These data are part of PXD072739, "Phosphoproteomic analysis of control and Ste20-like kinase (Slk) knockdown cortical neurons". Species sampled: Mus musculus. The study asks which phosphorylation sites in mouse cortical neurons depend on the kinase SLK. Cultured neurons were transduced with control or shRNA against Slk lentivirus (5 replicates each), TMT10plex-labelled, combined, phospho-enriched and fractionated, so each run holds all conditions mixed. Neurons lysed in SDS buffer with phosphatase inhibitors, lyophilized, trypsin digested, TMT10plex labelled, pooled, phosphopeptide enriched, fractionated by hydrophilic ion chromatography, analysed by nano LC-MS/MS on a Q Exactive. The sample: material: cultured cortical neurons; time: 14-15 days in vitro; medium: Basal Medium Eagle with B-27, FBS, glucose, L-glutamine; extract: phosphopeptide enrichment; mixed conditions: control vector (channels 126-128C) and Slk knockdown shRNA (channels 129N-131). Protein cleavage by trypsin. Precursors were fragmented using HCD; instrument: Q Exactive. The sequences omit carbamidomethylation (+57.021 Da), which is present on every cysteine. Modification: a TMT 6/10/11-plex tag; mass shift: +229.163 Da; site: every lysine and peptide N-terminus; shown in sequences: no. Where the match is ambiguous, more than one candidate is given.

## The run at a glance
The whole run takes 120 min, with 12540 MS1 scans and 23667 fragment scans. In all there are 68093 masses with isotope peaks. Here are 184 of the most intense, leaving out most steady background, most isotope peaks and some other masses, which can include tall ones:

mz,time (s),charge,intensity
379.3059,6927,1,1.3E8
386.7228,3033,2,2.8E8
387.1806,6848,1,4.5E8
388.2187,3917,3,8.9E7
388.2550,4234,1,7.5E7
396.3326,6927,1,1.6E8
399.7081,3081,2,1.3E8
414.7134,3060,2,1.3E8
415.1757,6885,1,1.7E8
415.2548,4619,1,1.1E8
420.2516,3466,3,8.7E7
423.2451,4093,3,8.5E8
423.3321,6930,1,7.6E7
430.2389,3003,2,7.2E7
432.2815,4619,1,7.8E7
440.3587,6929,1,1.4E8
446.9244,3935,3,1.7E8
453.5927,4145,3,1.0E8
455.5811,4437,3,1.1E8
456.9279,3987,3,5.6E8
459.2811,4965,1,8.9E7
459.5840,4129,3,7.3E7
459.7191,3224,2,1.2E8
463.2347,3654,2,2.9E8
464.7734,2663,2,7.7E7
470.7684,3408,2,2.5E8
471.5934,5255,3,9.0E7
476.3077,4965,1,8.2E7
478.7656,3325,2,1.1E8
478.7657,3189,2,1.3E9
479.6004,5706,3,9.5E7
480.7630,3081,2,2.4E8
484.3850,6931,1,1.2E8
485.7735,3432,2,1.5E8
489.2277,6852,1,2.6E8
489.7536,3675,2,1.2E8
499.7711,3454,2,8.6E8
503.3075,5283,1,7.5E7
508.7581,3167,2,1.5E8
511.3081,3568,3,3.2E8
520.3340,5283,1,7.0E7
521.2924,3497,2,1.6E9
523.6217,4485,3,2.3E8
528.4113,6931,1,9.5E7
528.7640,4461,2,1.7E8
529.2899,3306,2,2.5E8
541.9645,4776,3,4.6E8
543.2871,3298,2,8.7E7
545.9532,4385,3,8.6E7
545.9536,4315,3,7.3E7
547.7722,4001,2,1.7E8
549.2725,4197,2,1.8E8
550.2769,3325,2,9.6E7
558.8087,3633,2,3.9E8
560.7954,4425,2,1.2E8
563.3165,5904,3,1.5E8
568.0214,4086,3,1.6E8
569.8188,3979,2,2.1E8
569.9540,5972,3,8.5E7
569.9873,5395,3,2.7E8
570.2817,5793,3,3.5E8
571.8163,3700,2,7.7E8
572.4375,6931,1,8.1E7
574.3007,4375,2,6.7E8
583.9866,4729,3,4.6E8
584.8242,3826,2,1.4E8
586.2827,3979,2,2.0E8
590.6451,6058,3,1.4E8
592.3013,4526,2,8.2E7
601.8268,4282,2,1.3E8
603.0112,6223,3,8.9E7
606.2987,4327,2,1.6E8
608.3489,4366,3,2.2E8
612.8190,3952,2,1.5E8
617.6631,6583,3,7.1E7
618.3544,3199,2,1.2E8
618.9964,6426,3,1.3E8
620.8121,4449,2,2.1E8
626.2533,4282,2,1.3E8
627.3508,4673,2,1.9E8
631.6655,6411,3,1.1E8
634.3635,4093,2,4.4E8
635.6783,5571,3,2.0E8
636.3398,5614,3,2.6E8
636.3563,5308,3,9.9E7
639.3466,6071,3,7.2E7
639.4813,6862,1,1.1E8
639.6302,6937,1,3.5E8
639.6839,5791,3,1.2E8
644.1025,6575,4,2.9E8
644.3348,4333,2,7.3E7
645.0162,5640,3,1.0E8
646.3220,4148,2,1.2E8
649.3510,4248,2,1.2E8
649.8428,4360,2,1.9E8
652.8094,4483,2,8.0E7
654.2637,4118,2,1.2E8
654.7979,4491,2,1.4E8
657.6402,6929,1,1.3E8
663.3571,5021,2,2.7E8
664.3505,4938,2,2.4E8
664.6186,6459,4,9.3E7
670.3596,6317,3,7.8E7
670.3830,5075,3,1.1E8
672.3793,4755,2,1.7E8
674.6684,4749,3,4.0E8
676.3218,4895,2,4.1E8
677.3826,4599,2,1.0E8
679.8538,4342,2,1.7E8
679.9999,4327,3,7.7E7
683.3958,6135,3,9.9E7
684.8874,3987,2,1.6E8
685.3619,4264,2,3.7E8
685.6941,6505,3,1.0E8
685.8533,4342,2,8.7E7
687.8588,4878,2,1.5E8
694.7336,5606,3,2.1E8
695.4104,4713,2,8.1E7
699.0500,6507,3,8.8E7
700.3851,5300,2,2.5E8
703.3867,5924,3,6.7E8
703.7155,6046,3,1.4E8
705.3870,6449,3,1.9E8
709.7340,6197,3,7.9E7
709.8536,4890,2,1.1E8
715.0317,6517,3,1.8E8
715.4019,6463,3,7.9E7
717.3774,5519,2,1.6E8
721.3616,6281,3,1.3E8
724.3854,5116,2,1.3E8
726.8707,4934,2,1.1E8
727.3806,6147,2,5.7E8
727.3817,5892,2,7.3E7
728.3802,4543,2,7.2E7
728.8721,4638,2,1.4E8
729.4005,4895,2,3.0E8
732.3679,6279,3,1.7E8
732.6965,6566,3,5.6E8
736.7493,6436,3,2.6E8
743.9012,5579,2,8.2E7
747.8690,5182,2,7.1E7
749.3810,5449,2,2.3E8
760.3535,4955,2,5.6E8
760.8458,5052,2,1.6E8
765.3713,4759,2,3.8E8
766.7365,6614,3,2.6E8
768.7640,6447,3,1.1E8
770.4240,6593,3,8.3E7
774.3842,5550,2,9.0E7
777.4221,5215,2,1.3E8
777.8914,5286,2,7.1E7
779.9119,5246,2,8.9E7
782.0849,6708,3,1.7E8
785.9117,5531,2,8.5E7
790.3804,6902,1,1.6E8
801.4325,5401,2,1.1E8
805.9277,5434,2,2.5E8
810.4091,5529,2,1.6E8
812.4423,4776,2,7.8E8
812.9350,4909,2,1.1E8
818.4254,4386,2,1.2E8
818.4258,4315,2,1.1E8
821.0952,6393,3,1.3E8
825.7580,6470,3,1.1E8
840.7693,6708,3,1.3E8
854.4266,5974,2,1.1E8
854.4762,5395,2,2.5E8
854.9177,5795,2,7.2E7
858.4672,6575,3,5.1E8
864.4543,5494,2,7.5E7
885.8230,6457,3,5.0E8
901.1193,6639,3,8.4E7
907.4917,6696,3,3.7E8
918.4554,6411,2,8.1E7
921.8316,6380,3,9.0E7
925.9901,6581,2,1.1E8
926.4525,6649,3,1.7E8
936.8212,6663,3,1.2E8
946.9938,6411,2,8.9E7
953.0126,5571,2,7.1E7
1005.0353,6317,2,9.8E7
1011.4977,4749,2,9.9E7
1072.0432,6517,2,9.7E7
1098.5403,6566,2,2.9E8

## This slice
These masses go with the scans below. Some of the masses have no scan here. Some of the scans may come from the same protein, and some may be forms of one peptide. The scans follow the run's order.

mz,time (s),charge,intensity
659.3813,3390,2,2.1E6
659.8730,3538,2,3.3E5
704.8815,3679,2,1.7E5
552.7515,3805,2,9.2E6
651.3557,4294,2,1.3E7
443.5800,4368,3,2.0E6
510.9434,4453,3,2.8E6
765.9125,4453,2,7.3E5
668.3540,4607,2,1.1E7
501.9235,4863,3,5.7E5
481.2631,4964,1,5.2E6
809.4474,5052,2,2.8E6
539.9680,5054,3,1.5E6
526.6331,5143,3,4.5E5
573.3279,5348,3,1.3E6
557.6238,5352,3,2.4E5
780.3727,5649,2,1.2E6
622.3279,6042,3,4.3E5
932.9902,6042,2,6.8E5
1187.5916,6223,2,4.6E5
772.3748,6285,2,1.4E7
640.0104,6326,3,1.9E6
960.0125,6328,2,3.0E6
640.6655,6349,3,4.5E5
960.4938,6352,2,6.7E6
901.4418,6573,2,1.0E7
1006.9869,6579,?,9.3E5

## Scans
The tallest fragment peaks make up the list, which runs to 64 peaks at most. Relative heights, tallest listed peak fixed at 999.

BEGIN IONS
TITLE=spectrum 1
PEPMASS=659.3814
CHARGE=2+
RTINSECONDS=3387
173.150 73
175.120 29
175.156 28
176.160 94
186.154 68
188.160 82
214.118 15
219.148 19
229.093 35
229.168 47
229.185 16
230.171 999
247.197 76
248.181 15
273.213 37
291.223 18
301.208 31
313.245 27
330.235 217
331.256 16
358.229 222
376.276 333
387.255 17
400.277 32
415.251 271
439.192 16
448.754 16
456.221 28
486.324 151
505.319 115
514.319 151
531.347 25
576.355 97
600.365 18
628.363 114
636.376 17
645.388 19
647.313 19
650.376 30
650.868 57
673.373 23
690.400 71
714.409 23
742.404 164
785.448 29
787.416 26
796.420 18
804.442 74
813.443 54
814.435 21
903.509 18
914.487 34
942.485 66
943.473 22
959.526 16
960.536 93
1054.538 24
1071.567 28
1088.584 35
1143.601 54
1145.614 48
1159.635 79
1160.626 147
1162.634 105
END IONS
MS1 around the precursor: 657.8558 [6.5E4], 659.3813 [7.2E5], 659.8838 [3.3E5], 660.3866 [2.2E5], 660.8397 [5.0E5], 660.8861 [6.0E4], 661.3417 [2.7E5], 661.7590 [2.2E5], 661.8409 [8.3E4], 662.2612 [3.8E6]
Proposed sequence: QGVNNAEK (almost certain)
From: Glutaminase kidney isoform, mitochondrial (Gls, D3Z7P3)
Fragment annotation:
m/z 214.12: internal VN
m/z 229.09: internal NN
m/z 230.17: tag ion
m/z 330.24: a1
m/z 358.23: b1
m/z 376.28: y1
m/z 387.26: a2
m/z 415.25: b2
m/z 486.32: a3
m/z 505.32: y2
m/z 514.32: b3
m/z 576.36: y3
m/z 600.37: a4
m/z 628.36: b4
m/z 650.38: prec-H2O++
m/z 650.87: prec-NH3++
m/z 673.37: y4-NH3
m/z 690.40: y4
m/z 714.41: a5
m/z 742.40: b5
m/z 785.45: a6
m/z 787.42: y5-NH3
m/z 796.42: b6-NH3
m/z 804.44: y5
m/z 813.44: b6
m/z 903.51: y6
m/z 914.49: a7
m/z 942.49: b7
m/z 960.54: y7

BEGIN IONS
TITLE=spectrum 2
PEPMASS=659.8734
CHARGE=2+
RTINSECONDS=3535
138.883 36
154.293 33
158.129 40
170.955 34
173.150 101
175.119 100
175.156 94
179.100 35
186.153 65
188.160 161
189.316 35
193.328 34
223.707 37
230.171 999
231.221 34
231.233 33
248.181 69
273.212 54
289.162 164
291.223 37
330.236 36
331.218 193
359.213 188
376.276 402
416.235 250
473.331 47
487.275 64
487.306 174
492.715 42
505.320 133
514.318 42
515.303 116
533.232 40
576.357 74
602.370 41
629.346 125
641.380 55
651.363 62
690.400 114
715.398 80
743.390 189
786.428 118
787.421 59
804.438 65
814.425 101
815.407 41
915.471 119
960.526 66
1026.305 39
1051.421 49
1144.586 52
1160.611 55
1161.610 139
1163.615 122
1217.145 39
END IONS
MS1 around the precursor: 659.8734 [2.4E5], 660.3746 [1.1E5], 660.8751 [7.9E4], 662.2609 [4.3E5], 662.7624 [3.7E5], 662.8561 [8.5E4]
Against scan 1, this peptide measures about 0.98 Da heavier. Recurring here: that scan's y1, y2, y3, y4, y5 and y7. Moved by the same mass: scan 1's b1 to 359.21, b2 to 416.24, b3 to 515.30, b4 to 629.35, b5 to 743.39.
Proposed sequence: Q[Deamidated]GVNNAEK (almost certain)
From: Glutaminase kidney isoform, mitochondrial (Gls, D3Z7P3)
Fragment annotation:
m/z 230.17: tag ion
m/z 331.22: a1
m/z 359.21: b1
m/z 376.28: y1
m/z 416.24: b2
m/z 487.31: a3
m/z 505.32: y2
m/z 515.30: b3
m/z 576.36: y3
m/z 629.35: b4
m/z 651.36: prec-NH3++
m/z 690.40: y4
m/z 715.40: a5
m/z 743.39: b5
m/z 786.43: y5-H2O
m/z 787.42: y5-NH3
m/z 804.44: y5
m/z 814.43: b6
m/z 960.53: y7

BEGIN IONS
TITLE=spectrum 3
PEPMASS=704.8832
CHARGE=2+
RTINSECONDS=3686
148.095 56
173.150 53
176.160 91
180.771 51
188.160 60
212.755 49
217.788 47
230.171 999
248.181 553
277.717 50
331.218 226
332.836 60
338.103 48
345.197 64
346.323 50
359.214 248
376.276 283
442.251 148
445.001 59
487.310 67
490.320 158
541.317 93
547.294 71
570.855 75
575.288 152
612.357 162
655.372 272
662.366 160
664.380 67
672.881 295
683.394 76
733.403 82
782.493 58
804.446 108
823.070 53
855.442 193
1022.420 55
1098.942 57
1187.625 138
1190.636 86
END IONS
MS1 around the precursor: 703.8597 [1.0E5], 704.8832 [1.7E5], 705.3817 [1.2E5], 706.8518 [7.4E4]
Proposed sequence: EM[Oxidation]VAAGDNK (highly likely)
From: Glutaminase kidney isoform, mitochondrial (Gls, D3Z7P3)
Fragment annotation:
m/z 230.17: tag ion
m/z 331.22: a1
m/z 359.21: b1
m/z 376.28: y1
m/z 442.25: b2-CH4SO
m/z 490.32: y2
m/z 541.32: b3-CH4SO
m/z 612.36: b4-CH4SO
m/z 662.37: y4
m/z 672.88: prec-CH4SO++
m/z 683.39: b5-CH4SO
m/z 733.40: y5
m/z 804.45: y6
m/z 855.44: b7-CH4SO

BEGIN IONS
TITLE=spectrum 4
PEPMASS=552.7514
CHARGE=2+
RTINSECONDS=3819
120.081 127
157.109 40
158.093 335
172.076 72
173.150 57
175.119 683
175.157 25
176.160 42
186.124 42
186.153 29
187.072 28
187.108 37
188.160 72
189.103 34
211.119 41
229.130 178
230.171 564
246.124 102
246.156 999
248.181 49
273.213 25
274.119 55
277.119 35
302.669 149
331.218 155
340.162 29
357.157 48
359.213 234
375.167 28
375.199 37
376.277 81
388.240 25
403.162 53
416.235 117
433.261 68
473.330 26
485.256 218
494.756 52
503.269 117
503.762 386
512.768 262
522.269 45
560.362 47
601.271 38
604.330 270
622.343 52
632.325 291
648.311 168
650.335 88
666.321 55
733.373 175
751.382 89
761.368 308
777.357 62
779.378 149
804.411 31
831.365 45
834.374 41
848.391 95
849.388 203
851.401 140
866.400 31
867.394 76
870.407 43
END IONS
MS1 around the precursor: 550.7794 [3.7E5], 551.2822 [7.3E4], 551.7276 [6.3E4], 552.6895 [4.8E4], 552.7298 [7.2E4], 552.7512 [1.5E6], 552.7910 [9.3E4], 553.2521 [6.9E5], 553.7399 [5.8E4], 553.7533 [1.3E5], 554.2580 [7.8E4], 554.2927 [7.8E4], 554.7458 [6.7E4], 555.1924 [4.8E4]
Proposed sequence: EGS[Phospho]FEAR (almost certain)
From: 1-phosphatidylinositol 4,5-bisphosphate phosphodiesterase gamma-1 (Plcg1, Q62077)
Fragment annotation:
m/z 120.08: immonium F
m/z 157.11: y1-H2O
m/z 158.09: y1-NH3
m/z 175.12: y1
m/z 229.13: y2-NH3
m/z 230.17: tag ion
m/z 246.16: y2
m/z 277.12: internal FE
m/z 331.22: a1
m/z 359.21: b1
m/z 375.20: y3
m/z 388.24: a2
m/z 416.24: b2
m/z 485.26: b3-H3PO4
m/z 503.76: prec-H3PO4++
m/z 522.27: y4
m/z 632.33: b4-H3PO4
m/z 648.31: y6-H3PO4
m/z 761.37: b5-H3PO4

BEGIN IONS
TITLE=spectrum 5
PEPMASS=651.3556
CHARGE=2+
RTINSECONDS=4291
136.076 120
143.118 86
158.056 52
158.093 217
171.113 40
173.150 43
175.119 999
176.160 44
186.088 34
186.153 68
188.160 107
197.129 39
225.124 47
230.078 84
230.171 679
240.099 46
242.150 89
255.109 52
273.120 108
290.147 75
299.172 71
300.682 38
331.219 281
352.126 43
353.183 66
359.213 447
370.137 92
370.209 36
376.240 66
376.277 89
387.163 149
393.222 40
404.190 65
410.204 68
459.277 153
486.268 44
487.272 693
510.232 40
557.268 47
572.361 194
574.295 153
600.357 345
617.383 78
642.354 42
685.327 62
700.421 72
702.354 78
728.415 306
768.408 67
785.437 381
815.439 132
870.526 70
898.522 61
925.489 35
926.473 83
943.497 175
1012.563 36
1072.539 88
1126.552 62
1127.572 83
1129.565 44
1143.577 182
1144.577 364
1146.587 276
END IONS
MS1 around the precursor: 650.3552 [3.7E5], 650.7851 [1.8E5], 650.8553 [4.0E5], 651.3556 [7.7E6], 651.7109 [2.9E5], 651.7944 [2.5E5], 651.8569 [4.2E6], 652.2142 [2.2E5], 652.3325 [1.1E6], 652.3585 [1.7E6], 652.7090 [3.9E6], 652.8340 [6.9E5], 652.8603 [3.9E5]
Proposed sequence: EQLQGLNDR (almost certain)
From: Alpha-internexin (Ina, P46660) (or a close relative)
Fragment annotation:
m/z 143.12: internal GL-CO
m/z 158.09: y1-NH3
m/z 171.11: internal GL
m/z 175.12: y1
m/z 186.09: internal QG
m/z 230.08: internal ND
m/z 230.17: tag ion
m/z 242.15: internal QL
m/z 273.12: y2-NH3
m/z 290.15: y2
m/z 299.17: internal LQG
m/z 331.22: a1
m/z 359.21: b1
m/z 370.21: internal QLQ
m/z 387.16: y3-NH3
m/z 404.19: y3
m/z 459.28: a2
m/z 487.27: b2
m/z 557.27: y5-NH3
m/z 572.36: a3
m/z 574.30: y5
m/z 600.36: b3
m/z 642.35: prec-H2O++
m/z 685.33: y6-NH3
m/z 700.42: a4
m/z 702.35: y6
m/z 728.42: b4
m/z 768.41: b5-NH3
m/z 785.44: b5
m/z 815.44: y7
m/z 870.53: a6
m/z 898.52: b6
m/z 925.49: y8-H2O
m/z 926.47: y8-NH3
m/z 943.50: y8
m/z 1012.56: b7

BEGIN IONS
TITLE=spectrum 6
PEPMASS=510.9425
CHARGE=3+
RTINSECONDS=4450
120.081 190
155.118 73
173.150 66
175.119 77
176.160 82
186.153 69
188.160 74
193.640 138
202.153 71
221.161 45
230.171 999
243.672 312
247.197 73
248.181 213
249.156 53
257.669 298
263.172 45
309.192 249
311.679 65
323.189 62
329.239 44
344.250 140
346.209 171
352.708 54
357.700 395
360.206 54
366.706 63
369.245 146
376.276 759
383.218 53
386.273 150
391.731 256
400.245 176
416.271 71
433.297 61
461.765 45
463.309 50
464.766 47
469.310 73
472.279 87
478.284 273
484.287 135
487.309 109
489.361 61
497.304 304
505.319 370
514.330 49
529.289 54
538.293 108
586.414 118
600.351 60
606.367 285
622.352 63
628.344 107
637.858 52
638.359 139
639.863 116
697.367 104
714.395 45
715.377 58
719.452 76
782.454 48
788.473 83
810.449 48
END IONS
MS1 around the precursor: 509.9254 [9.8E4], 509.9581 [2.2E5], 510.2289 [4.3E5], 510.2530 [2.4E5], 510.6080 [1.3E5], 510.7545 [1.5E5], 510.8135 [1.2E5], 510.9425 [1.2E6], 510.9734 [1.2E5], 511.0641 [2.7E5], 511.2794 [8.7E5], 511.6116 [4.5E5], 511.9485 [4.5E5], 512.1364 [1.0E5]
Proposed sequence: RQMS[Phospho]LTEK (almost certain)
From: Disabled homolog 2-interacting protein (Dab2ip, Q3UHC7)
Fragment annotation:
m/z 193.64: b1++
m/z 230.17: tag ion
m/z 249.16: b2-NH3++
m/z 257.67: b2++
m/z 323.19: b3++
m/z 357.70: b4-H3PO4++
m/z 376.28: y1
m/z 386.27: b1
m/z 464.77: b6-H3PO4++
m/z 478.28: prec-H3PO4+++
m/z 487.31: y2-H2O
m/z 497.30: b2-NH3
m/z 505.32: y2
m/z 514.33: b2
m/z 529.29: b7-H3PO4++
m/z 606.37: y3
m/z 628.34: b3-NH3
m/z 714.40: b4-H3PO4
m/z 719.45: y4
m/z 788.47: y5-H3PO4

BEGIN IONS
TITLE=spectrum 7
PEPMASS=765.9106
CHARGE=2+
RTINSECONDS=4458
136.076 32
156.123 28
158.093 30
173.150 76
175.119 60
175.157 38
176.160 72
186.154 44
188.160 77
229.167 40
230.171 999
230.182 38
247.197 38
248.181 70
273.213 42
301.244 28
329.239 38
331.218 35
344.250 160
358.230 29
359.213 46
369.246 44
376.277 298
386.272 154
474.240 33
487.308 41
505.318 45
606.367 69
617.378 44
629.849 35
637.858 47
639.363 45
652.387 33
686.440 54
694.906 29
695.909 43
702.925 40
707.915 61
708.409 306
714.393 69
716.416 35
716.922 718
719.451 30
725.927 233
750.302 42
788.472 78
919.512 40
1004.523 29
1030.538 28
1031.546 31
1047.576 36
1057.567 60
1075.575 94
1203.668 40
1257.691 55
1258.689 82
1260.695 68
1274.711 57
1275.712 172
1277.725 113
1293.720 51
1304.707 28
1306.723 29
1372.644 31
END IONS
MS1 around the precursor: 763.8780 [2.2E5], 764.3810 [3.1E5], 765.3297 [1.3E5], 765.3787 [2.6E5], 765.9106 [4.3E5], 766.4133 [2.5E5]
Same neutral mass as scan 6, in a different charge state and at about the same time. Recurring here: scan 6's b1, y1, y2, y3 and y4.
Proposed sequence: RQMS[Phospho]LTEK (almost certain)
From: Disabled homolog 2-interacting protein (Dab2ip, Q3UHC7)
Fragment annotation:
m/z 230.17: tag ion
m/z 376.28: y1
m/z 386.27: b1
m/z 487.31: y2-H2O
m/z 505.32: y2
m/z 606.37: y3
m/z 617.38: a3
m/z 714.39: b4-H3PO4
m/z 716.92: prec-H3PO4++
m/z 719.45: y4
m/z 788.47: y5-H3PO4
m/z 919.51: y6-H3PO4
m/z 1047.58: y7-H3PO4
m/z 1057.57: b7-H3PO4

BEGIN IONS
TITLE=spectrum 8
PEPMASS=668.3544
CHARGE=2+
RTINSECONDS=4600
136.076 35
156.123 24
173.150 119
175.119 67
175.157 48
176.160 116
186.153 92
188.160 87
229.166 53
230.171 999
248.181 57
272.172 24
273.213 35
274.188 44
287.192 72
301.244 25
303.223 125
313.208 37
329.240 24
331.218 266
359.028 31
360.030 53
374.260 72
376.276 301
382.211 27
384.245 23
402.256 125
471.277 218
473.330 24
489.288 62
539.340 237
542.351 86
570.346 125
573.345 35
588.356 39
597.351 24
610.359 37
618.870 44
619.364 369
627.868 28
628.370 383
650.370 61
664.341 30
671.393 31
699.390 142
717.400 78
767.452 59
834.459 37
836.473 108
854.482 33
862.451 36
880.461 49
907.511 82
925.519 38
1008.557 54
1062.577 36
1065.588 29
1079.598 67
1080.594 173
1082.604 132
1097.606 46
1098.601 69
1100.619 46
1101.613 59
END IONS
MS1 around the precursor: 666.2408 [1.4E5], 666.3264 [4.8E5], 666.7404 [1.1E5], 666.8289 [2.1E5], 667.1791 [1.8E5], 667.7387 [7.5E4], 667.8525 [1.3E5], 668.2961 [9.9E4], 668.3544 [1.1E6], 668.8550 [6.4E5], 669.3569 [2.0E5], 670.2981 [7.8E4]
Proposed sequence: TAS[Phospho]VEYK (almost certain)
From: Sphingomyelin phosphodiesterase 3 (Smpd3, Q9JJY3)
Fragment annotation:
m/z 136.08: immonium Y
m/z 230.17: tag ion
m/z 303.22: a1
m/z 331.22: b1
m/z 374.26: a2
m/z 376.28: y1
m/z 384.25: b2-H2O
m/z 402.26: b2
m/z 471.28: b3-H3PO4
m/z 539.34: y2
m/z 570.35: b4-H3PO4
m/z 619.36: prec-H3PO4++
m/z 650.37: y3-H2O
m/z 699.39: b5-H3PO4
m/z 767.45: y4
m/z 836.47: y5-H3PO4
m/z 862.45: b6-H3PO4
m/z 907.51: y6-H3PO4

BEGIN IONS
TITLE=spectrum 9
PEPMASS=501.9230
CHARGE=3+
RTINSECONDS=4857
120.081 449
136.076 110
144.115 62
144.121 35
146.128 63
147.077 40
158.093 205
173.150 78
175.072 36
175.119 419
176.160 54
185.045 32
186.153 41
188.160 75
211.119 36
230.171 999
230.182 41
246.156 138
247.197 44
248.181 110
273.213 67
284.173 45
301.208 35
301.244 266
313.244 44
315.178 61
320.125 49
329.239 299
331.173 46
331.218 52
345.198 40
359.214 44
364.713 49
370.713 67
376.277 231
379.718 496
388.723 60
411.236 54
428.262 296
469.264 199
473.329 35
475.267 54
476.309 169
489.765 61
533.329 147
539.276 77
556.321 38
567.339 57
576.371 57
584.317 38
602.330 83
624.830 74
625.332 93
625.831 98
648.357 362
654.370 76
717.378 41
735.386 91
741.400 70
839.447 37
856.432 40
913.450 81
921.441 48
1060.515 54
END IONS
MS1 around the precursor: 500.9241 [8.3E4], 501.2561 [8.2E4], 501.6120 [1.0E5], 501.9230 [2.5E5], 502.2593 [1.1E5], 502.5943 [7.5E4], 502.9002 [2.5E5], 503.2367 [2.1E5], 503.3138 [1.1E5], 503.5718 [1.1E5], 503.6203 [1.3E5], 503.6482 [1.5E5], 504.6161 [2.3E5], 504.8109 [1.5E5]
Proposed sequence: VFGDSSRLS[Phospho]AR (highly likely); else VFGDSS[Phospho]RLSAR (less likely)
The peaks do not settle the modification site.
From: Alpha-internexin (Ina, P46660)
Fragment annotation for the first candidate:
m/z 120.08: immonium F
m/z 147.08: internal SS-CO
m/z 158.09: y1-NH3
m/z 175.07: internal SS
m/z 175.12: y1
m/z 230.17: tag ion
m/z 246.16: y2
m/z 301.24: a1
m/z 315.18: y3-H3PO4
m/z 320.13: internal FGD
m/z 329.24: b1
m/z 331.17: internal SSR
m/z 379.72: y7-H3PO4++
m/z 428.26: y4-H3PO4
m/z 469.26: prec-H3PO4+++
m/z 476.31: b2
m/z 489.77: b7++
m/z 533.33: b3
m/z 539.28: y10-H3PO4++
m/z 648.36: b4
m/z 717.38: b5-H2O
m/z 735.39: b5

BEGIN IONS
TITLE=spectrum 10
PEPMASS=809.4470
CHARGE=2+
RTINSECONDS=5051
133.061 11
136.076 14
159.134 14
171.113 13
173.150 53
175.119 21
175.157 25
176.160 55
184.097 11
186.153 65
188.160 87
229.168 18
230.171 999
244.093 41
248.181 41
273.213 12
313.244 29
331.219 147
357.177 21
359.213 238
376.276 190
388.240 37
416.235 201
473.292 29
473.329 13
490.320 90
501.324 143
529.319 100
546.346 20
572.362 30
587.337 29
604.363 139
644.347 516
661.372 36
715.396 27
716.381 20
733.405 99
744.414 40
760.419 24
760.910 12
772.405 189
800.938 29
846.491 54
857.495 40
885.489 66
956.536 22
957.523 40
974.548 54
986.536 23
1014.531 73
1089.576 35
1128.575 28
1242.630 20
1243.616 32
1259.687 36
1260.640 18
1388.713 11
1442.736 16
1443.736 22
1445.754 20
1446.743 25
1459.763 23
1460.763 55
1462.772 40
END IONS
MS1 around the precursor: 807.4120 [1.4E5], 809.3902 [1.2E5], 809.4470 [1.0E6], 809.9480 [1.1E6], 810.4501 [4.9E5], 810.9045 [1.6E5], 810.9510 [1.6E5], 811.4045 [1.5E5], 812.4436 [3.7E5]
Proposed sequence: EGIDQLENNK (almost certain)
From: FH1/FH2 domain-containing protein 3 (Fhod3, Q76LL6)
Fragment annotation:
m/z 171.11: internal GI
m/z 230.17: tag ion
m/z 244.09: internal DQ
m/z 331.22: a1
m/z 357.18: internal IDQ
m/z 359.21: b1
m/z 376.28: y1
m/z 388.24: a2
m/z 416.24: b2
m/z 473.29: y2-NH3
m/z 490.32: y2
m/z 501.32: a3
m/z 529.32: b3
m/z 587.34: y3-NH3
m/z 604.36: y3
m/z 644.35: b4
m/z 715.40: y4-H2O
m/z 716.38: y4-NH3
m/z 733.41: y4
m/z 744.41: a5
m/z 772.41: b5
m/z 800.94: prec-NH3++
m/z 846.49: y5
m/z 857.50: a6
m/z 885.49: b6
m/z 956.54: y6-H2O
m/z 957.52: y6-NH3
m/z 974.55: y6
m/z 986.54: a7
m/z 1014.53: b7
m/z 1089.58: y7
m/z 1128.58: b8
m/z 1259.69: y9

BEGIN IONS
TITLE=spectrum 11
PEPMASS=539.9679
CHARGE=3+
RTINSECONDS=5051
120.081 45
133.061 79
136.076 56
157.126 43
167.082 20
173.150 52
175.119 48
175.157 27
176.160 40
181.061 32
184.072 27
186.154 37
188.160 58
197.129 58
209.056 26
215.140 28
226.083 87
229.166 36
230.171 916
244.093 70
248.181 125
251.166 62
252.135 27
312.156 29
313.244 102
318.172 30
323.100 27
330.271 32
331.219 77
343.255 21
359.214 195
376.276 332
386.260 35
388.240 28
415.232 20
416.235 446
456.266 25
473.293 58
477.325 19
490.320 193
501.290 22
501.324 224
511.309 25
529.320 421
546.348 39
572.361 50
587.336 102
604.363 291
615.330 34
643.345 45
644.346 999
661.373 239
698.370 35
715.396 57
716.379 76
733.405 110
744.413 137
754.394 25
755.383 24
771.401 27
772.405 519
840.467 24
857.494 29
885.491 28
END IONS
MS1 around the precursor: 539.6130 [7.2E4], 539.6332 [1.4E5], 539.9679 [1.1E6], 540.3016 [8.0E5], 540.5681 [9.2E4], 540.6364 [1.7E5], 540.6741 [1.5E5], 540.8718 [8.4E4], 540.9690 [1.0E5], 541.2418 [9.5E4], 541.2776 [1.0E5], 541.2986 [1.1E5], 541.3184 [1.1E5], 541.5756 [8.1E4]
Same neutral mass as scan 10, in a different charge state and at about the same time. Recurring here: that scan's b3, b4, b5, b6, y1, y2, y3 and y4.
Proposed sequence: EGIDQLENNK (almost certain)
From: FH1/FH2 domain-containing protein 3 (Fhod3, Q76LL6)
Fragment annotation:
m/z 230.17: tag ion
m/z 244.09: internal DQ
m/z 331.22: a1
m/z 359.21: b1
m/z 376.28: y1
m/z 388.24: a2
m/z 415.23: y5-NH3++
m/z 416.24: b2
m/z 473.29: y2-NH3
m/z 490.32: y2
m/z 501.32: a3
m/z 511.31: b3-H2O
m/z 529.32: b3
m/z 587.34: y3-NH3
m/z 604.36: y3
m/z 644.35: b4
m/z 715.40: y4-H2O
m/z 716.38: y4-NH3
m/z 733.41: y4
m/z 744.41: a5
m/z 754.39: b5-H2O
m/z 755.38: b5-NH3
m/z 772.41: b5
m/z 857.49: a6
m/z 885.49: b6

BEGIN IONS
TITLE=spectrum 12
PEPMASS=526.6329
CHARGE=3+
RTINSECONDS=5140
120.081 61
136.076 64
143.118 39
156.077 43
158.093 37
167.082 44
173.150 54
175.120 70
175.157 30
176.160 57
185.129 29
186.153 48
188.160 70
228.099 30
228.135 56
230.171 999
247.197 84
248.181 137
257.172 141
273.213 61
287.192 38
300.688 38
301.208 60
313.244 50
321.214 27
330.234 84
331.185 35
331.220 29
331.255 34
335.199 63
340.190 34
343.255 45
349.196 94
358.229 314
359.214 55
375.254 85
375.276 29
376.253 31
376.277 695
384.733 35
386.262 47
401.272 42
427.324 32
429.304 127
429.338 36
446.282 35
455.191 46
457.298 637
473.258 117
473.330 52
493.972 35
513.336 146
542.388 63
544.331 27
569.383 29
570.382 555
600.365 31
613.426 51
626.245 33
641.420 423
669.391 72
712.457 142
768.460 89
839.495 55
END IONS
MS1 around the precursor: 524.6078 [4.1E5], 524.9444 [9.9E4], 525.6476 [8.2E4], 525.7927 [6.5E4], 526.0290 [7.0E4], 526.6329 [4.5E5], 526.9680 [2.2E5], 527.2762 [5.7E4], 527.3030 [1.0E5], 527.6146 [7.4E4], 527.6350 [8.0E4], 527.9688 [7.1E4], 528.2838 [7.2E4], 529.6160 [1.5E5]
Proposed sequence: GAVLAAVS[Phospho]SHK (almost certain)
From: Peripheral plasma membrane protein CASK (Cask, O70589)
Fragment annotation:
m/z 185.13: internal LA
m/z 230.17: tag ion
m/z 257.17: y2++
m/z 287.19: b1
m/z 300.69: y3++
m/z 330.23: a2
m/z 335.20: y4-H3PO4++
m/z 358.23: b2
m/z 376.28: y1
m/z 384.73: y5-H3PO4++
m/z 429.30: a3
m/z 457.30: b3
m/z 493.97: prec-H3PO4+++
m/z 513.34: y2
m/z 542.39: a4
m/z 570.38: b4
m/z 600.37: y3
m/z 613.43: a5
m/z 641.42: b5
m/z 669.39: y4-H3PO4
m/z 712.46: b6
m/z 768.46: y5-H3PO4
m/z 839.50: y6-H3PO4

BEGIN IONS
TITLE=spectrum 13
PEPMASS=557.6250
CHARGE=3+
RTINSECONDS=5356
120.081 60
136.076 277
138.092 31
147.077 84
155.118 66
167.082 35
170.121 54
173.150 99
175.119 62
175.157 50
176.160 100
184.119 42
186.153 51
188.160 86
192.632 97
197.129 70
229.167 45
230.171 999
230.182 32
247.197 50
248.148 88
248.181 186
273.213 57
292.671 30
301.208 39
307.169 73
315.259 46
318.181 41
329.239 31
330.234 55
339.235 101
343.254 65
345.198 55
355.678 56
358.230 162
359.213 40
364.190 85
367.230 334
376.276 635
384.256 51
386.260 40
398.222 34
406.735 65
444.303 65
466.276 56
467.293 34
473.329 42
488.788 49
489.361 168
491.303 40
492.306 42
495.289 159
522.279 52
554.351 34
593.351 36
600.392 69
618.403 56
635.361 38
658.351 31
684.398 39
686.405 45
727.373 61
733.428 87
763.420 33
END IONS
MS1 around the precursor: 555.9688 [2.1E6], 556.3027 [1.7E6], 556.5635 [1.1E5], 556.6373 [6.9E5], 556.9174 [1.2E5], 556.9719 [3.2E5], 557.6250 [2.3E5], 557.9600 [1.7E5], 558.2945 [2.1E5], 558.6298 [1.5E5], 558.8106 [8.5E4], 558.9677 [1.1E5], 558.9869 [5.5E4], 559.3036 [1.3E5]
Proposed sequence: HQYS[Phospho]IDELK (almost certain)
From: Dynein regulatory complex subunit 3 (Drc3, Q9D5E4)
Fragment annotation:
m/z 136.08: immonium Y
m/z 184.12: b1++
m/z 230.17: tag ion
m/z 248.15: b2++
m/z 339.24: a1
m/z 364.19: b4-H3PO4++
m/z 367.23: b1
m/z 376.28: y1
m/z 467.29: a2
m/z 489.36: y2
m/z 495.29: b2
m/z 600.39: y3-H2O
m/z 618.40: y3
m/z 658.35: b3
m/z 727.37: b4-H3PO4
m/z 733.43: y4

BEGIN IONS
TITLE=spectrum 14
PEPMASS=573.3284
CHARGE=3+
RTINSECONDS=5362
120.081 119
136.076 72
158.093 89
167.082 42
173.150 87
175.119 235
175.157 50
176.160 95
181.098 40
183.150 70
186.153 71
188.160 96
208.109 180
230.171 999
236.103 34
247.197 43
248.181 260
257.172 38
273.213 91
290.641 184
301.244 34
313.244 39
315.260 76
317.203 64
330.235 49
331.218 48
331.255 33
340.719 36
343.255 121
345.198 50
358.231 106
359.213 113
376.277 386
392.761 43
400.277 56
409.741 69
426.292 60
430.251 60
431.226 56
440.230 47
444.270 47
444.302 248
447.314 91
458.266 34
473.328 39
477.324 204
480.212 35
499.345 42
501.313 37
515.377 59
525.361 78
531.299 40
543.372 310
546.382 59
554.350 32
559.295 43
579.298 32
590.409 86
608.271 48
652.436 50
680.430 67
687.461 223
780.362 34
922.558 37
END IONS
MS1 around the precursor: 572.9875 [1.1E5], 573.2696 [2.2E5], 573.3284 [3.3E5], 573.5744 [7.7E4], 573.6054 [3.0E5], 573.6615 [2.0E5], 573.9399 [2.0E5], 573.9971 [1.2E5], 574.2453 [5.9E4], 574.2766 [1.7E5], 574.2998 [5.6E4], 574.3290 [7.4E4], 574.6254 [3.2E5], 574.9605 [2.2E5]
Proposed sequence: ITVHSS[Phospho]PPLTK (more likely than not); else ITVHS[Phospho]SPPLTK (less likely)
The peaks do not settle the modification site.
From: Probable JmjC domain-containing histone demethylation protein 2C (Jmjd1c, Q69ZK6)
Fragment annotation for the first candidate:
m/z 230.17: tag ion
m/z 315.26: a1
m/z 340.72: b4++
m/z 343.26: b1
m/z 376.28: y1
m/z 392.76: y5++
m/z 426.29: b2-H2O
m/z 444.30: b2
m/z 477.32: y2
m/z 515.38: a3
m/z 525.36: b3-H2O
m/z 543.37: b3
m/z 579.30: y8-H2O++
m/z 590.41: y3
m/z 652.44: a4
m/z 680.43: b4
m/z 687.46: y4

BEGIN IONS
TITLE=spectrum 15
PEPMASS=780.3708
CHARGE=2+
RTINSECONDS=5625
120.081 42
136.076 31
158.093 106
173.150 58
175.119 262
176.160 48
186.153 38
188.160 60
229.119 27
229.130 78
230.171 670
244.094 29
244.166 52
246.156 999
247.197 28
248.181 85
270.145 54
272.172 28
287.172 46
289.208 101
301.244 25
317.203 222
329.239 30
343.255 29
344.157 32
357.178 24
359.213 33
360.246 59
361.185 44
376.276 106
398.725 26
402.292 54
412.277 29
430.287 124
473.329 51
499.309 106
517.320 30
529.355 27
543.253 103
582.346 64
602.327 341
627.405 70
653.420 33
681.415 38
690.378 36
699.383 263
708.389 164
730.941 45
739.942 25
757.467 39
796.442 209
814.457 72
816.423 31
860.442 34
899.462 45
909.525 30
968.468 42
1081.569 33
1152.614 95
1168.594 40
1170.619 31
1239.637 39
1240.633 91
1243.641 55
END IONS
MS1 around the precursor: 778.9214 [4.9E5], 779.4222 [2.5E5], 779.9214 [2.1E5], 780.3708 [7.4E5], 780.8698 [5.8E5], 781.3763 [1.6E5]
Proposed sequence: SLS[Phospho]M[Oxidation]VDLQDAR (almost certain)
From: Disabled homolog 2-interacting protein (Dab2ip, Q3UHC7)
Fragment annotation:
m/z 158.09: y1-NH3
m/z 175.12: y1
m/z 229.12: internal DL
m/z 229.13: y2-NH3
m/z 230.17: tag ion
m/z 244.09: internal QD
m/z 246.16: y2
m/z 289.21: a1
m/z 317.20: b1
m/z 344.16: y3-NH3
m/z 357.18: internal DLQ
m/z 361.19: y3
m/z 402.29: a2
m/z 412.28: b2-H2O
m/z 430.29: b2
m/z 499.31: b3-H3PO4
m/z 602.33: y5
m/z 816.42: y7
m/z 860.44: b6-H3PO4
m/z 899.46: y8-CH4SO

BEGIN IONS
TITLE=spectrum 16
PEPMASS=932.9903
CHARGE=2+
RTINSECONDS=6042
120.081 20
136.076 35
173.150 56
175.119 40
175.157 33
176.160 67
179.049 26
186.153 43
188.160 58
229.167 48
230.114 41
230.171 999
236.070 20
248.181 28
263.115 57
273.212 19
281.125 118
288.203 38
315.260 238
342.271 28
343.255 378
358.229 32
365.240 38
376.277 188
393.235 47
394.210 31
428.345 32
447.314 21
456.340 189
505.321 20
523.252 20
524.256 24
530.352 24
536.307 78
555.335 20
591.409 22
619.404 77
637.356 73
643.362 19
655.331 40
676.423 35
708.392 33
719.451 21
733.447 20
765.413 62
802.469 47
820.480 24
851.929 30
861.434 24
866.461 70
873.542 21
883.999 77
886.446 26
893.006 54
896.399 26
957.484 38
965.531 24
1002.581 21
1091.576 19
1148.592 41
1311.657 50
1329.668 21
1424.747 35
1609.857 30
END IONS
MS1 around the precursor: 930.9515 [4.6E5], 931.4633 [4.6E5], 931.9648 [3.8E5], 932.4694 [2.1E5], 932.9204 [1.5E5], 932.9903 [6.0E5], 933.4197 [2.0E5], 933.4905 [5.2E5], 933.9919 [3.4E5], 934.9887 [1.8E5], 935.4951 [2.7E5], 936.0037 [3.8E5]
Proposed sequence: IIYGGS[Phospho]VTGATCK (almost certain)
From: Triosephosphate isomerase (Tpi1, P17751)
Fragment annotation:
m/z 136.08: immonium Y
m/z 230.11: internal TGA
m/z 230.17: tag ion
m/z 315.26: a1
m/z 343.26: b1
m/z 376.28: y1
m/z 428.35: a2
m/z 456.34: b2
m/z 536.31: y2
m/z 591.41: a3
m/z 619.40: b3
m/z 637.36: y3
m/z 676.42: b4
m/z 708.39: y4
m/z 733.45: b5
m/z 765.41: y5
m/z 802.47: b6-H3PO4
m/z 866.46: y6
m/z 884.00: prec-H3PO4++
m/z 965.53: y7
m/z 1002.58: b8-H3PO4
m/z 1091.58: y9-H3PO4
m/z 1148.59: y10-H3PO4
m/z 1311.66: b11-H2O
m/z 1329.67: b11
m/z 1424.75: y12-H3PO4

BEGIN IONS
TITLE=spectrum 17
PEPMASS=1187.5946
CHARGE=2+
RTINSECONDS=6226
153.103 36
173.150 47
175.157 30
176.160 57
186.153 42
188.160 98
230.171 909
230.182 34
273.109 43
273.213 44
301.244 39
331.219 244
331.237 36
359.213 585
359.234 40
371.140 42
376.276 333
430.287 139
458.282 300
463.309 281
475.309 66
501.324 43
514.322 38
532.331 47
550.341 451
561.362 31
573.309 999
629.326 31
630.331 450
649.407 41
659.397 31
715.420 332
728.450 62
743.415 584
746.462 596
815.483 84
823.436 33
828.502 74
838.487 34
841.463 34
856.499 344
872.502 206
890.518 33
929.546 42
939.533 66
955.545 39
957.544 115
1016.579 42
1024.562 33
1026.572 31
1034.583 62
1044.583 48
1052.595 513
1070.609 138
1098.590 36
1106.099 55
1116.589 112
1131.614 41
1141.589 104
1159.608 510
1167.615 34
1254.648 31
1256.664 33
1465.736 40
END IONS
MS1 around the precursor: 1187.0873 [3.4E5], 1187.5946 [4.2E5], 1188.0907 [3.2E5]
Proposed sequence: not identified

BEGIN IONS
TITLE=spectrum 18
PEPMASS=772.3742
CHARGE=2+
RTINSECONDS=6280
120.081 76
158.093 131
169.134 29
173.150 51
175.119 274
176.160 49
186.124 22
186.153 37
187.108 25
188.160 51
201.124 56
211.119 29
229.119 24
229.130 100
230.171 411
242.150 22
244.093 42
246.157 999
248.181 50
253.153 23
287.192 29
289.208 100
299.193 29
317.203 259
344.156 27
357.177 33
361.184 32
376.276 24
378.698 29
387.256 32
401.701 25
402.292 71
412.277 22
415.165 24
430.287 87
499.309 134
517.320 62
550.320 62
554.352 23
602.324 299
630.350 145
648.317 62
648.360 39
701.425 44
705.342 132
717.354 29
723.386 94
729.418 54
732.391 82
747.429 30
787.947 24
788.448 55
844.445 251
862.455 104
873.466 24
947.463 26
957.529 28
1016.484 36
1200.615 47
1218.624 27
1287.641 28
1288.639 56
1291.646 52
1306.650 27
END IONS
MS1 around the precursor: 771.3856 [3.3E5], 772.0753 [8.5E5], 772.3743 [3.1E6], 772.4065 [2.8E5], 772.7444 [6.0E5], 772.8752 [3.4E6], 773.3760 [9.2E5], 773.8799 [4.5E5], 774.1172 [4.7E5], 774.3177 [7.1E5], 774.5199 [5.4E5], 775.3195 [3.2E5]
Relative to scan 15, the neutral mass is about 15.99 Da lighter. Recurring here: scan 15's b1, b2, y1, y2, y3 and y5.
Proposed sequence: SLS[Phospho]MVDLQDAR (almost certain)
From: Disabled homolog 2-interacting protein (Dab2ip, Q3UHC7)
Fragment annotation:
m/z 158.09: y1-NH3
m/z 175.12: y1
m/z 201.12: internal DL-CO
m/z 229.12: internal DL
m/z 229.13: y2-NH3
m/z 230.17: tag ion
m/z 242.15: internal LQ
m/z 244.09: internal QD
m/z 246.16: y2
m/z 289.21: a1
m/z 317.20: b1
m/z 344.16: y3-NH3
m/z 357.18: internal DLQ
m/z 361.18: y3
m/z 402.29: a2
m/z 412.28: b2-H2O
m/z 430.29: b2
m/z 499.31: b3-H3PO4
m/z 602.32: y5
m/z 630.35: b4-H3PO4
m/z 717.35: y6
m/z 723.39: prec-H3PO4++
m/z 729.42: b5-H3PO4
m/z 844.45: b6-H3PO4
m/z 947.46: y8
m/z 957.53: b7-H3PO4
m/z 1016.48: y9-H3PO4
m/z 1200.62: b9-H3PO4

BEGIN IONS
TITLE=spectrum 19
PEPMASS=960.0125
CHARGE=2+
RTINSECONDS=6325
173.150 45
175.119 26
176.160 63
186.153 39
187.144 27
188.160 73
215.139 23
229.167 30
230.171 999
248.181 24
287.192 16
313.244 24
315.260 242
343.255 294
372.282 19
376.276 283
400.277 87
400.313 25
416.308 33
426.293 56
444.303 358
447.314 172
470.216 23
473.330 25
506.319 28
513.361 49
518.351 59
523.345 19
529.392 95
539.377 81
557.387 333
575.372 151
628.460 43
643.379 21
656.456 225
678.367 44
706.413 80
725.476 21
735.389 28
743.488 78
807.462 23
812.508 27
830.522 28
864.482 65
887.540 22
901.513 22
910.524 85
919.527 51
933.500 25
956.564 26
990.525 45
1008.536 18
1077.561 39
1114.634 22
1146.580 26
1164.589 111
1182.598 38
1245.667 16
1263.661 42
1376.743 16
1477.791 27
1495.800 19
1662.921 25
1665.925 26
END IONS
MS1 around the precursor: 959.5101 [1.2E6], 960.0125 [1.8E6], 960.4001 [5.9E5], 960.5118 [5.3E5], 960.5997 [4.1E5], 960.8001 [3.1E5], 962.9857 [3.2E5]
Proposed sequence: ITLVSSGS[Phospho]GTMGAAK via the M+1 peak (almost certain)
From: Flotillin-1 (Flot1, O08917)
Fragment annotation:
m/z 187.14: internal TL-CO
m/z 215.14: internal TL
m/z 230.17: tag ion
m/z 315.26: a1
m/z 343.26: b1
m/z 376.28: y1
m/z 416.31: a2
m/z 426.29: b2-H2O
m/z 444.30: b2
m/z 447.31: y2
m/z 518.35: y3
m/z 529.39: a3
m/z 539.38: b3-H2O
m/z 557.39: b3
m/z 575.37: y4
m/z 628.46: a4
m/z 656.46: b4
m/z 706.41: y5
m/z 725.48: b5-H2O
m/z 743.49: b5
m/z 807.46: y6
m/z 812.51: b6-H2O
m/z 830.52: b6
m/z 864.48: y7
m/z 887.54: b7
m/z 910.52: prec-H3PO4++
m/z 933.50: y8-H3PO4
m/z 956.56: b8-H3PO4
m/z 990.53: y9-H3PO4
m/z 1077.56: y10-H3PO4
m/z 1114.63: b10-H3PO4
m/z 1164.59: y11-H3PO4
m/z 1245.67: b11-H3PO4
m/z 1263.66: y12-H3PO4
m/z 1376.74: y13-H3PO4
m/z 1477.79: y14-H3PO4

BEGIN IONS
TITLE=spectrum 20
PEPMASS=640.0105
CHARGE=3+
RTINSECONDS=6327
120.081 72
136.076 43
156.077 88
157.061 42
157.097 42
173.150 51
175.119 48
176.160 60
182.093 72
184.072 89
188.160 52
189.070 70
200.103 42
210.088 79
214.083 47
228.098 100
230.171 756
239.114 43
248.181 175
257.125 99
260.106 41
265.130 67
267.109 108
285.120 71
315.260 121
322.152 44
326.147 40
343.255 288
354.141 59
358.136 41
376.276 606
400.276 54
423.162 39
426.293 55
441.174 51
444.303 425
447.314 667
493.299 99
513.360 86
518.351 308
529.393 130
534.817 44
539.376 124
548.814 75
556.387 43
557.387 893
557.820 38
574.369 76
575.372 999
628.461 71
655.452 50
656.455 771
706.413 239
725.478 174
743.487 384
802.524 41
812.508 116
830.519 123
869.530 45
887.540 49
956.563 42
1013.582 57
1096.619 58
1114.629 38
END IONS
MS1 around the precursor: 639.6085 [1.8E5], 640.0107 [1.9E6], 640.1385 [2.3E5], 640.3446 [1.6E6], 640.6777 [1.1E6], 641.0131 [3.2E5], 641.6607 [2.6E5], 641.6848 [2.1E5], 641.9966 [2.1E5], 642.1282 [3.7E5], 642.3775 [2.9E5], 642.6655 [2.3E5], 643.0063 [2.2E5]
Proposed sequence: ITLVSSGS[Phospho]GTMGAAK (more likely than not); else ITLVSSGSGT[Phospho]MGAAK (less likely)
The peaks do not settle the modification site.
From: Flotillin-1 (Flot1, O08917)
Fragment annotation for the first candidate:
m/z 189.07: internal MG
m/z 200.10: internal GAA
m/z 230.17: tag ion
m/z 260.11: internal MGA
m/z 315.26: a1
m/z 343.26: b1
m/z 376.28: y1
m/z 426.29: b2-H2O
m/z 444.30: b2
m/z 447.31: y2
m/z 518.35: y3
m/z 529.39: a3
m/z 539.38: b3-H2O
m/z 557.39: b3
m/z 575.37: y4
m/z 628.46: a4
m/z 656.46: b4
m/z 706.41: y5
m/z 725.48: b5-H2O
m/z 743.49: b5
m/z 802.52: a6
m/z 812.51: b6-H2O
m/z 830.52: b6
m/z 869.53: b7-H2O
m/z 887.54: b7
m/z 956.56: b8-H3PO4
m/z 1013.58: b9-H3PO4
m/z 1114.63: b10-H3PO4

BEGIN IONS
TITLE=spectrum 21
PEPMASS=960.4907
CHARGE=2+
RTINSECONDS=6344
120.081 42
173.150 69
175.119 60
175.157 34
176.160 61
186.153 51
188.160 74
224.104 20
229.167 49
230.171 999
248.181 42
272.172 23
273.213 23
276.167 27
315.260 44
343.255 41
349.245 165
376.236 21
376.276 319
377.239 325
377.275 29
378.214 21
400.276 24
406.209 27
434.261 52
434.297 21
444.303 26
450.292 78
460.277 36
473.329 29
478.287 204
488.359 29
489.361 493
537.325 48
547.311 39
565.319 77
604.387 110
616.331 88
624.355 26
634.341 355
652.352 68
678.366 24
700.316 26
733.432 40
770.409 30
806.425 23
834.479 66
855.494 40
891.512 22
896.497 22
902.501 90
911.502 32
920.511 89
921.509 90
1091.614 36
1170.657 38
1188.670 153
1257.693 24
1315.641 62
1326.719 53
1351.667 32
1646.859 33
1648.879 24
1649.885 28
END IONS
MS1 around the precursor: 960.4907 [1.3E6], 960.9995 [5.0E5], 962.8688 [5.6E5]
Proposed sequence: FTSS[Phospho]PGLSTEDLK (almost certain)
From: Peripheral plasma membrane protein CASK (Cask, O70589)
Fragment annotation:
m/z 120.08: immonium F
m/z 230.17: tag ion
m/z 349.25: a1
m/z 376.28: y1
m/z 377.24: b1
m/z 450.29: a2
m/z 460.28: b2-H2O
m/z 478.29: b2
m/z 489.36: y2
m/z 537.33: a3
m/z 547.31: b3-H2O
m/z 565.32: b3
m/z 604.39: y3
m/z 634.34: b4-H3PO4
m/z 733.43: y4
m/z 834.48: y5
m/z 911.50: prec-H3PO4++
m/z 921.51: y6
m/z 1091.61: y8
m/z 1170.66: y9-H2O
m/z 1188.67: y9
m/z 1257.69: y10-H3PO4

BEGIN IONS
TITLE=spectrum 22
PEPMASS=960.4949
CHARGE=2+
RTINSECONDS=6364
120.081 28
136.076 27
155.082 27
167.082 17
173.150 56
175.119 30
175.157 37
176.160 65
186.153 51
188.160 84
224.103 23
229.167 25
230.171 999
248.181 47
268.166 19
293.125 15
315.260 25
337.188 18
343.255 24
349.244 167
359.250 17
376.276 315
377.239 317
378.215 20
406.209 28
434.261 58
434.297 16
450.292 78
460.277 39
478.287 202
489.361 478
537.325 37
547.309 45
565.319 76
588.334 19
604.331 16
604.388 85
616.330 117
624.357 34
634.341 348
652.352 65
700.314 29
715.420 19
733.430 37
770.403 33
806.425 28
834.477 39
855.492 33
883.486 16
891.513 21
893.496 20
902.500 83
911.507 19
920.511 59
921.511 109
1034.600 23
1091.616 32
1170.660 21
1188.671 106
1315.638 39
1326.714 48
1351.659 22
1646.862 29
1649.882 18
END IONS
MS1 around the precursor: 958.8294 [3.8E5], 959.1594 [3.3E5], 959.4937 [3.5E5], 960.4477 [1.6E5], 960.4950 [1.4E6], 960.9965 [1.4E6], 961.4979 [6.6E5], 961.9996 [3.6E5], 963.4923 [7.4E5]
The same precursor as scan 21 and at about the same time. Recurring here: scan 21's y1, y2, y3, y4, y5, y6, y8 and y9.
Proposed sequence: FTSS[Phospho]PGLSTEDLK (almost certain)
From: Peripheral plasma membrane protein CASK (Cask, O70589)
Fragment annotation:
m/z 120.08: immonium F
m/z 155.08: internal PG
m/z 230.17: tag ion
m/z 268.17: internal PGL
m/z 349.24: a1
m/z 359.25: y1-NH3
m/z 376.28: y1
m/z 377.24: b1
m/z 450.29: a2
m/z 460.28: b2-H2O
m/z 478.29: b2
m/z 489.36: y2
m/z 537.33: a3
m/z 547.31: b3-H2O
m/z 565.32: b3
m/z 604.39: y3
m/z 634.34: b4-H3PO4
m/z 715.42: y4-H2O
m/z 733.43: y4
m/z 834.48: y5
m/z 911.51: prec-H3PO4++
m/z 921.51: y6
m/z 1034.60: y7
m/z 1091.62: y8
m/z 1170.66: y9-H2O
m/z 1188.67: y9

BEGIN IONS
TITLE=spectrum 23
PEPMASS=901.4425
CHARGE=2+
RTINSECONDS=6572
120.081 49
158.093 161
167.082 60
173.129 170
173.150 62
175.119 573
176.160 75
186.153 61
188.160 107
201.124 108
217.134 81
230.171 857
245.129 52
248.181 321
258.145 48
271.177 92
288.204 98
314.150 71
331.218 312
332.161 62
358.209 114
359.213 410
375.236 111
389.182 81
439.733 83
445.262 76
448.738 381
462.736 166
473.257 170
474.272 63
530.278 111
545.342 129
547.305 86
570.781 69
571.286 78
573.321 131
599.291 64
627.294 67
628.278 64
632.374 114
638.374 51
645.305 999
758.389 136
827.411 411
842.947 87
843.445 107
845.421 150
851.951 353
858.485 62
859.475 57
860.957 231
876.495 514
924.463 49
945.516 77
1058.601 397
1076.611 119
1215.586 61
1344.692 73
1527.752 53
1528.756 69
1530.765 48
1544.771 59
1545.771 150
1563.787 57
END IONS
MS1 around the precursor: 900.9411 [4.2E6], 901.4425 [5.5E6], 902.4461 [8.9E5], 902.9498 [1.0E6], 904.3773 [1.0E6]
Proposed sequence: ENGDLS[Phospho]PFSGISLR via the M+1 peak (almost certain)
From: 1-phosphatidylinositol 4,5-bisphosphate phosphodiesterase gamma-1 (Plcg1, Q62077)
Fragment annotation:
m/z 120.08: immonium F
m/z 158.09: y1-NH3
m/z 173.13: internal IS-CO
m/z 175.12: y1
m/z 201.12: internal IS
m/z 217.13: internal PF-CO
m/z 230.17: tag ion
m/z 245.13: internal PF
m/z 258.15: internal SGI
m/z 271.18: y2-NH3
m/z 288.20: y2
m/z 314.15: internal PFS-H2O
m/z 331.22: a1
m/z 332.16: internal PFS
m/z 358.21: y3-NH3
m/z 359.21: b1
m/z 375.24: y3
m/z 389.18: internal PFSG
m/z 445.26: a2
m/z 473.26: b2
m/z 530.28: b3
m/z 545.34: y5
m/z 627.29: b4-H2O
m/z 628.28: b4-NH3
m/z 632.37: y6
m/z 645.31: b4
m/z 758.39: b5
m/z 827.41: b6-H3PO4
m/z 851.95: prec-H3PO4++
m/z 858.49: y8-H2O
m/z 859.48: y8-NH3
m/z 876.50: y8
m/z 924.46: b7-H3PO4
m/z 945.52: y9-H3PO4
m/z 1058.60: y10-H3PO4
m/z 1215.59: b10-H3PO4
m/z 1344.69: y13-H3PO4

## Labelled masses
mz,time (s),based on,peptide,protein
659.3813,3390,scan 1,QGVNNAEK,Gls
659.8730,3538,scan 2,Q[Deamidated]GVNNAEK,Gls
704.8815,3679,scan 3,EM[Oxidation]VAAGDNK,Gls
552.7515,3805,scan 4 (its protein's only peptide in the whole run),EGS[Phospho]FEAR,Plcg1 (rests on one peptide)
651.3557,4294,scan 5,EQLQGLNDR,Ina (or a close relative)
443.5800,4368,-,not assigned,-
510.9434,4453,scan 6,RQMS[Phospho]LTEK,Dab2ip
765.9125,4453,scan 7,RQMS[Phospho]LTEK,Dab2ip
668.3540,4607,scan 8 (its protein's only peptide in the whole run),TAS[Phospho]VEYK,Smpd3 (rests on one peptide)
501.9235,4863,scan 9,VFGDSSRLS[Phospho]AR (site uncertain),Ina
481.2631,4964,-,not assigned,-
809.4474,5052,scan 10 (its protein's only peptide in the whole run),EGIDQLENNK,Fhod3 (rests on one peptide)
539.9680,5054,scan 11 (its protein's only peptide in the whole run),EGIDQLENNK,Fhod3 (rests on one peptide)
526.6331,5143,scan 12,GAVLAAVS[Phospho]SHK,Cask
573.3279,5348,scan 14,ITVHSS[Phospho]PPLTK (site uncertain),Jmjd1c
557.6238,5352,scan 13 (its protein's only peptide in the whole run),HQYS[Phospho]IDELK,Drc3 (rests on one peptide)
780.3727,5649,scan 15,SLS[Phospho]M[Oxidation]VDLQDAR,Dab2ip
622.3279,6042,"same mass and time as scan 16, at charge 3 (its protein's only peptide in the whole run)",IIYGGS[Phospho]VTGATCK,Tpi1 (rests on one peptide)
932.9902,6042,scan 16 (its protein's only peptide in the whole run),IIYGGS[Phospho]VTGATCK,Tpi1 (rests on one peptide)
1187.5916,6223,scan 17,not assigned,-
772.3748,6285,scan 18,SLS[Phospho]MVDLQDAR,Dab2ip
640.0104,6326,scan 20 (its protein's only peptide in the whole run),ITLVSSGS[Phospho]GTMGAAK (site uncertain),Flot1 (rests on one peptide)
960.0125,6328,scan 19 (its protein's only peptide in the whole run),ITLVSSGS[Phospho]GTMGAAK via the M+1 peak,Flot1 (rests on one peptide)
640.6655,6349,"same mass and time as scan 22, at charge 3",FTSS[Phospho]PGLSTEDLK,Cask
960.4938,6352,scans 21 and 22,FTSS[Phospho]PGLSTEDLK,Cask
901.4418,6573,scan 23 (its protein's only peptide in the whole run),ENGDLS[Phospho]PFSGISLR via the M+1 peak,Plcg1 (rests on one peptide)
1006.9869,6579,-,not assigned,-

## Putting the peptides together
- Scans 1, 2 and 3: 2 peptides of Glutaminase kidney isoform, mitochondrial (Gls, D3Z7P3). These scans cover residues 127-135 and 352-359 of its 674 residues.
- Scans 4 and 23: 2 peptides of 1-phosphatidylinositol 4,5-bisphosphate phosphodiesterase gamma-1 (Plcg1, Q62077). These scans cover residues 1216-1229 and 1246-1252 of its 1302 residues.
- Scans 5 and 9: 2 peptides of Alpha-internexin (Ina, P46660). These scans cover residues 18-28 and 96-104 of its 501 residues. 1 of the peptides could also come from a close relative.
- Scans 6, 7, 15 and 18: 2 peptides of Disabled homolog 2-interacting protein (Dab2ip, Q3UHC7). These scans cover residues 745-755 and 892-899 of its 1189 residues.
- Scans 12, 21 and 22: 2 peptides of Peripheral plasma membrane protein CASK (Cask, O70589). These scans cover residues 48-60 and 306-316 of its 926 residues.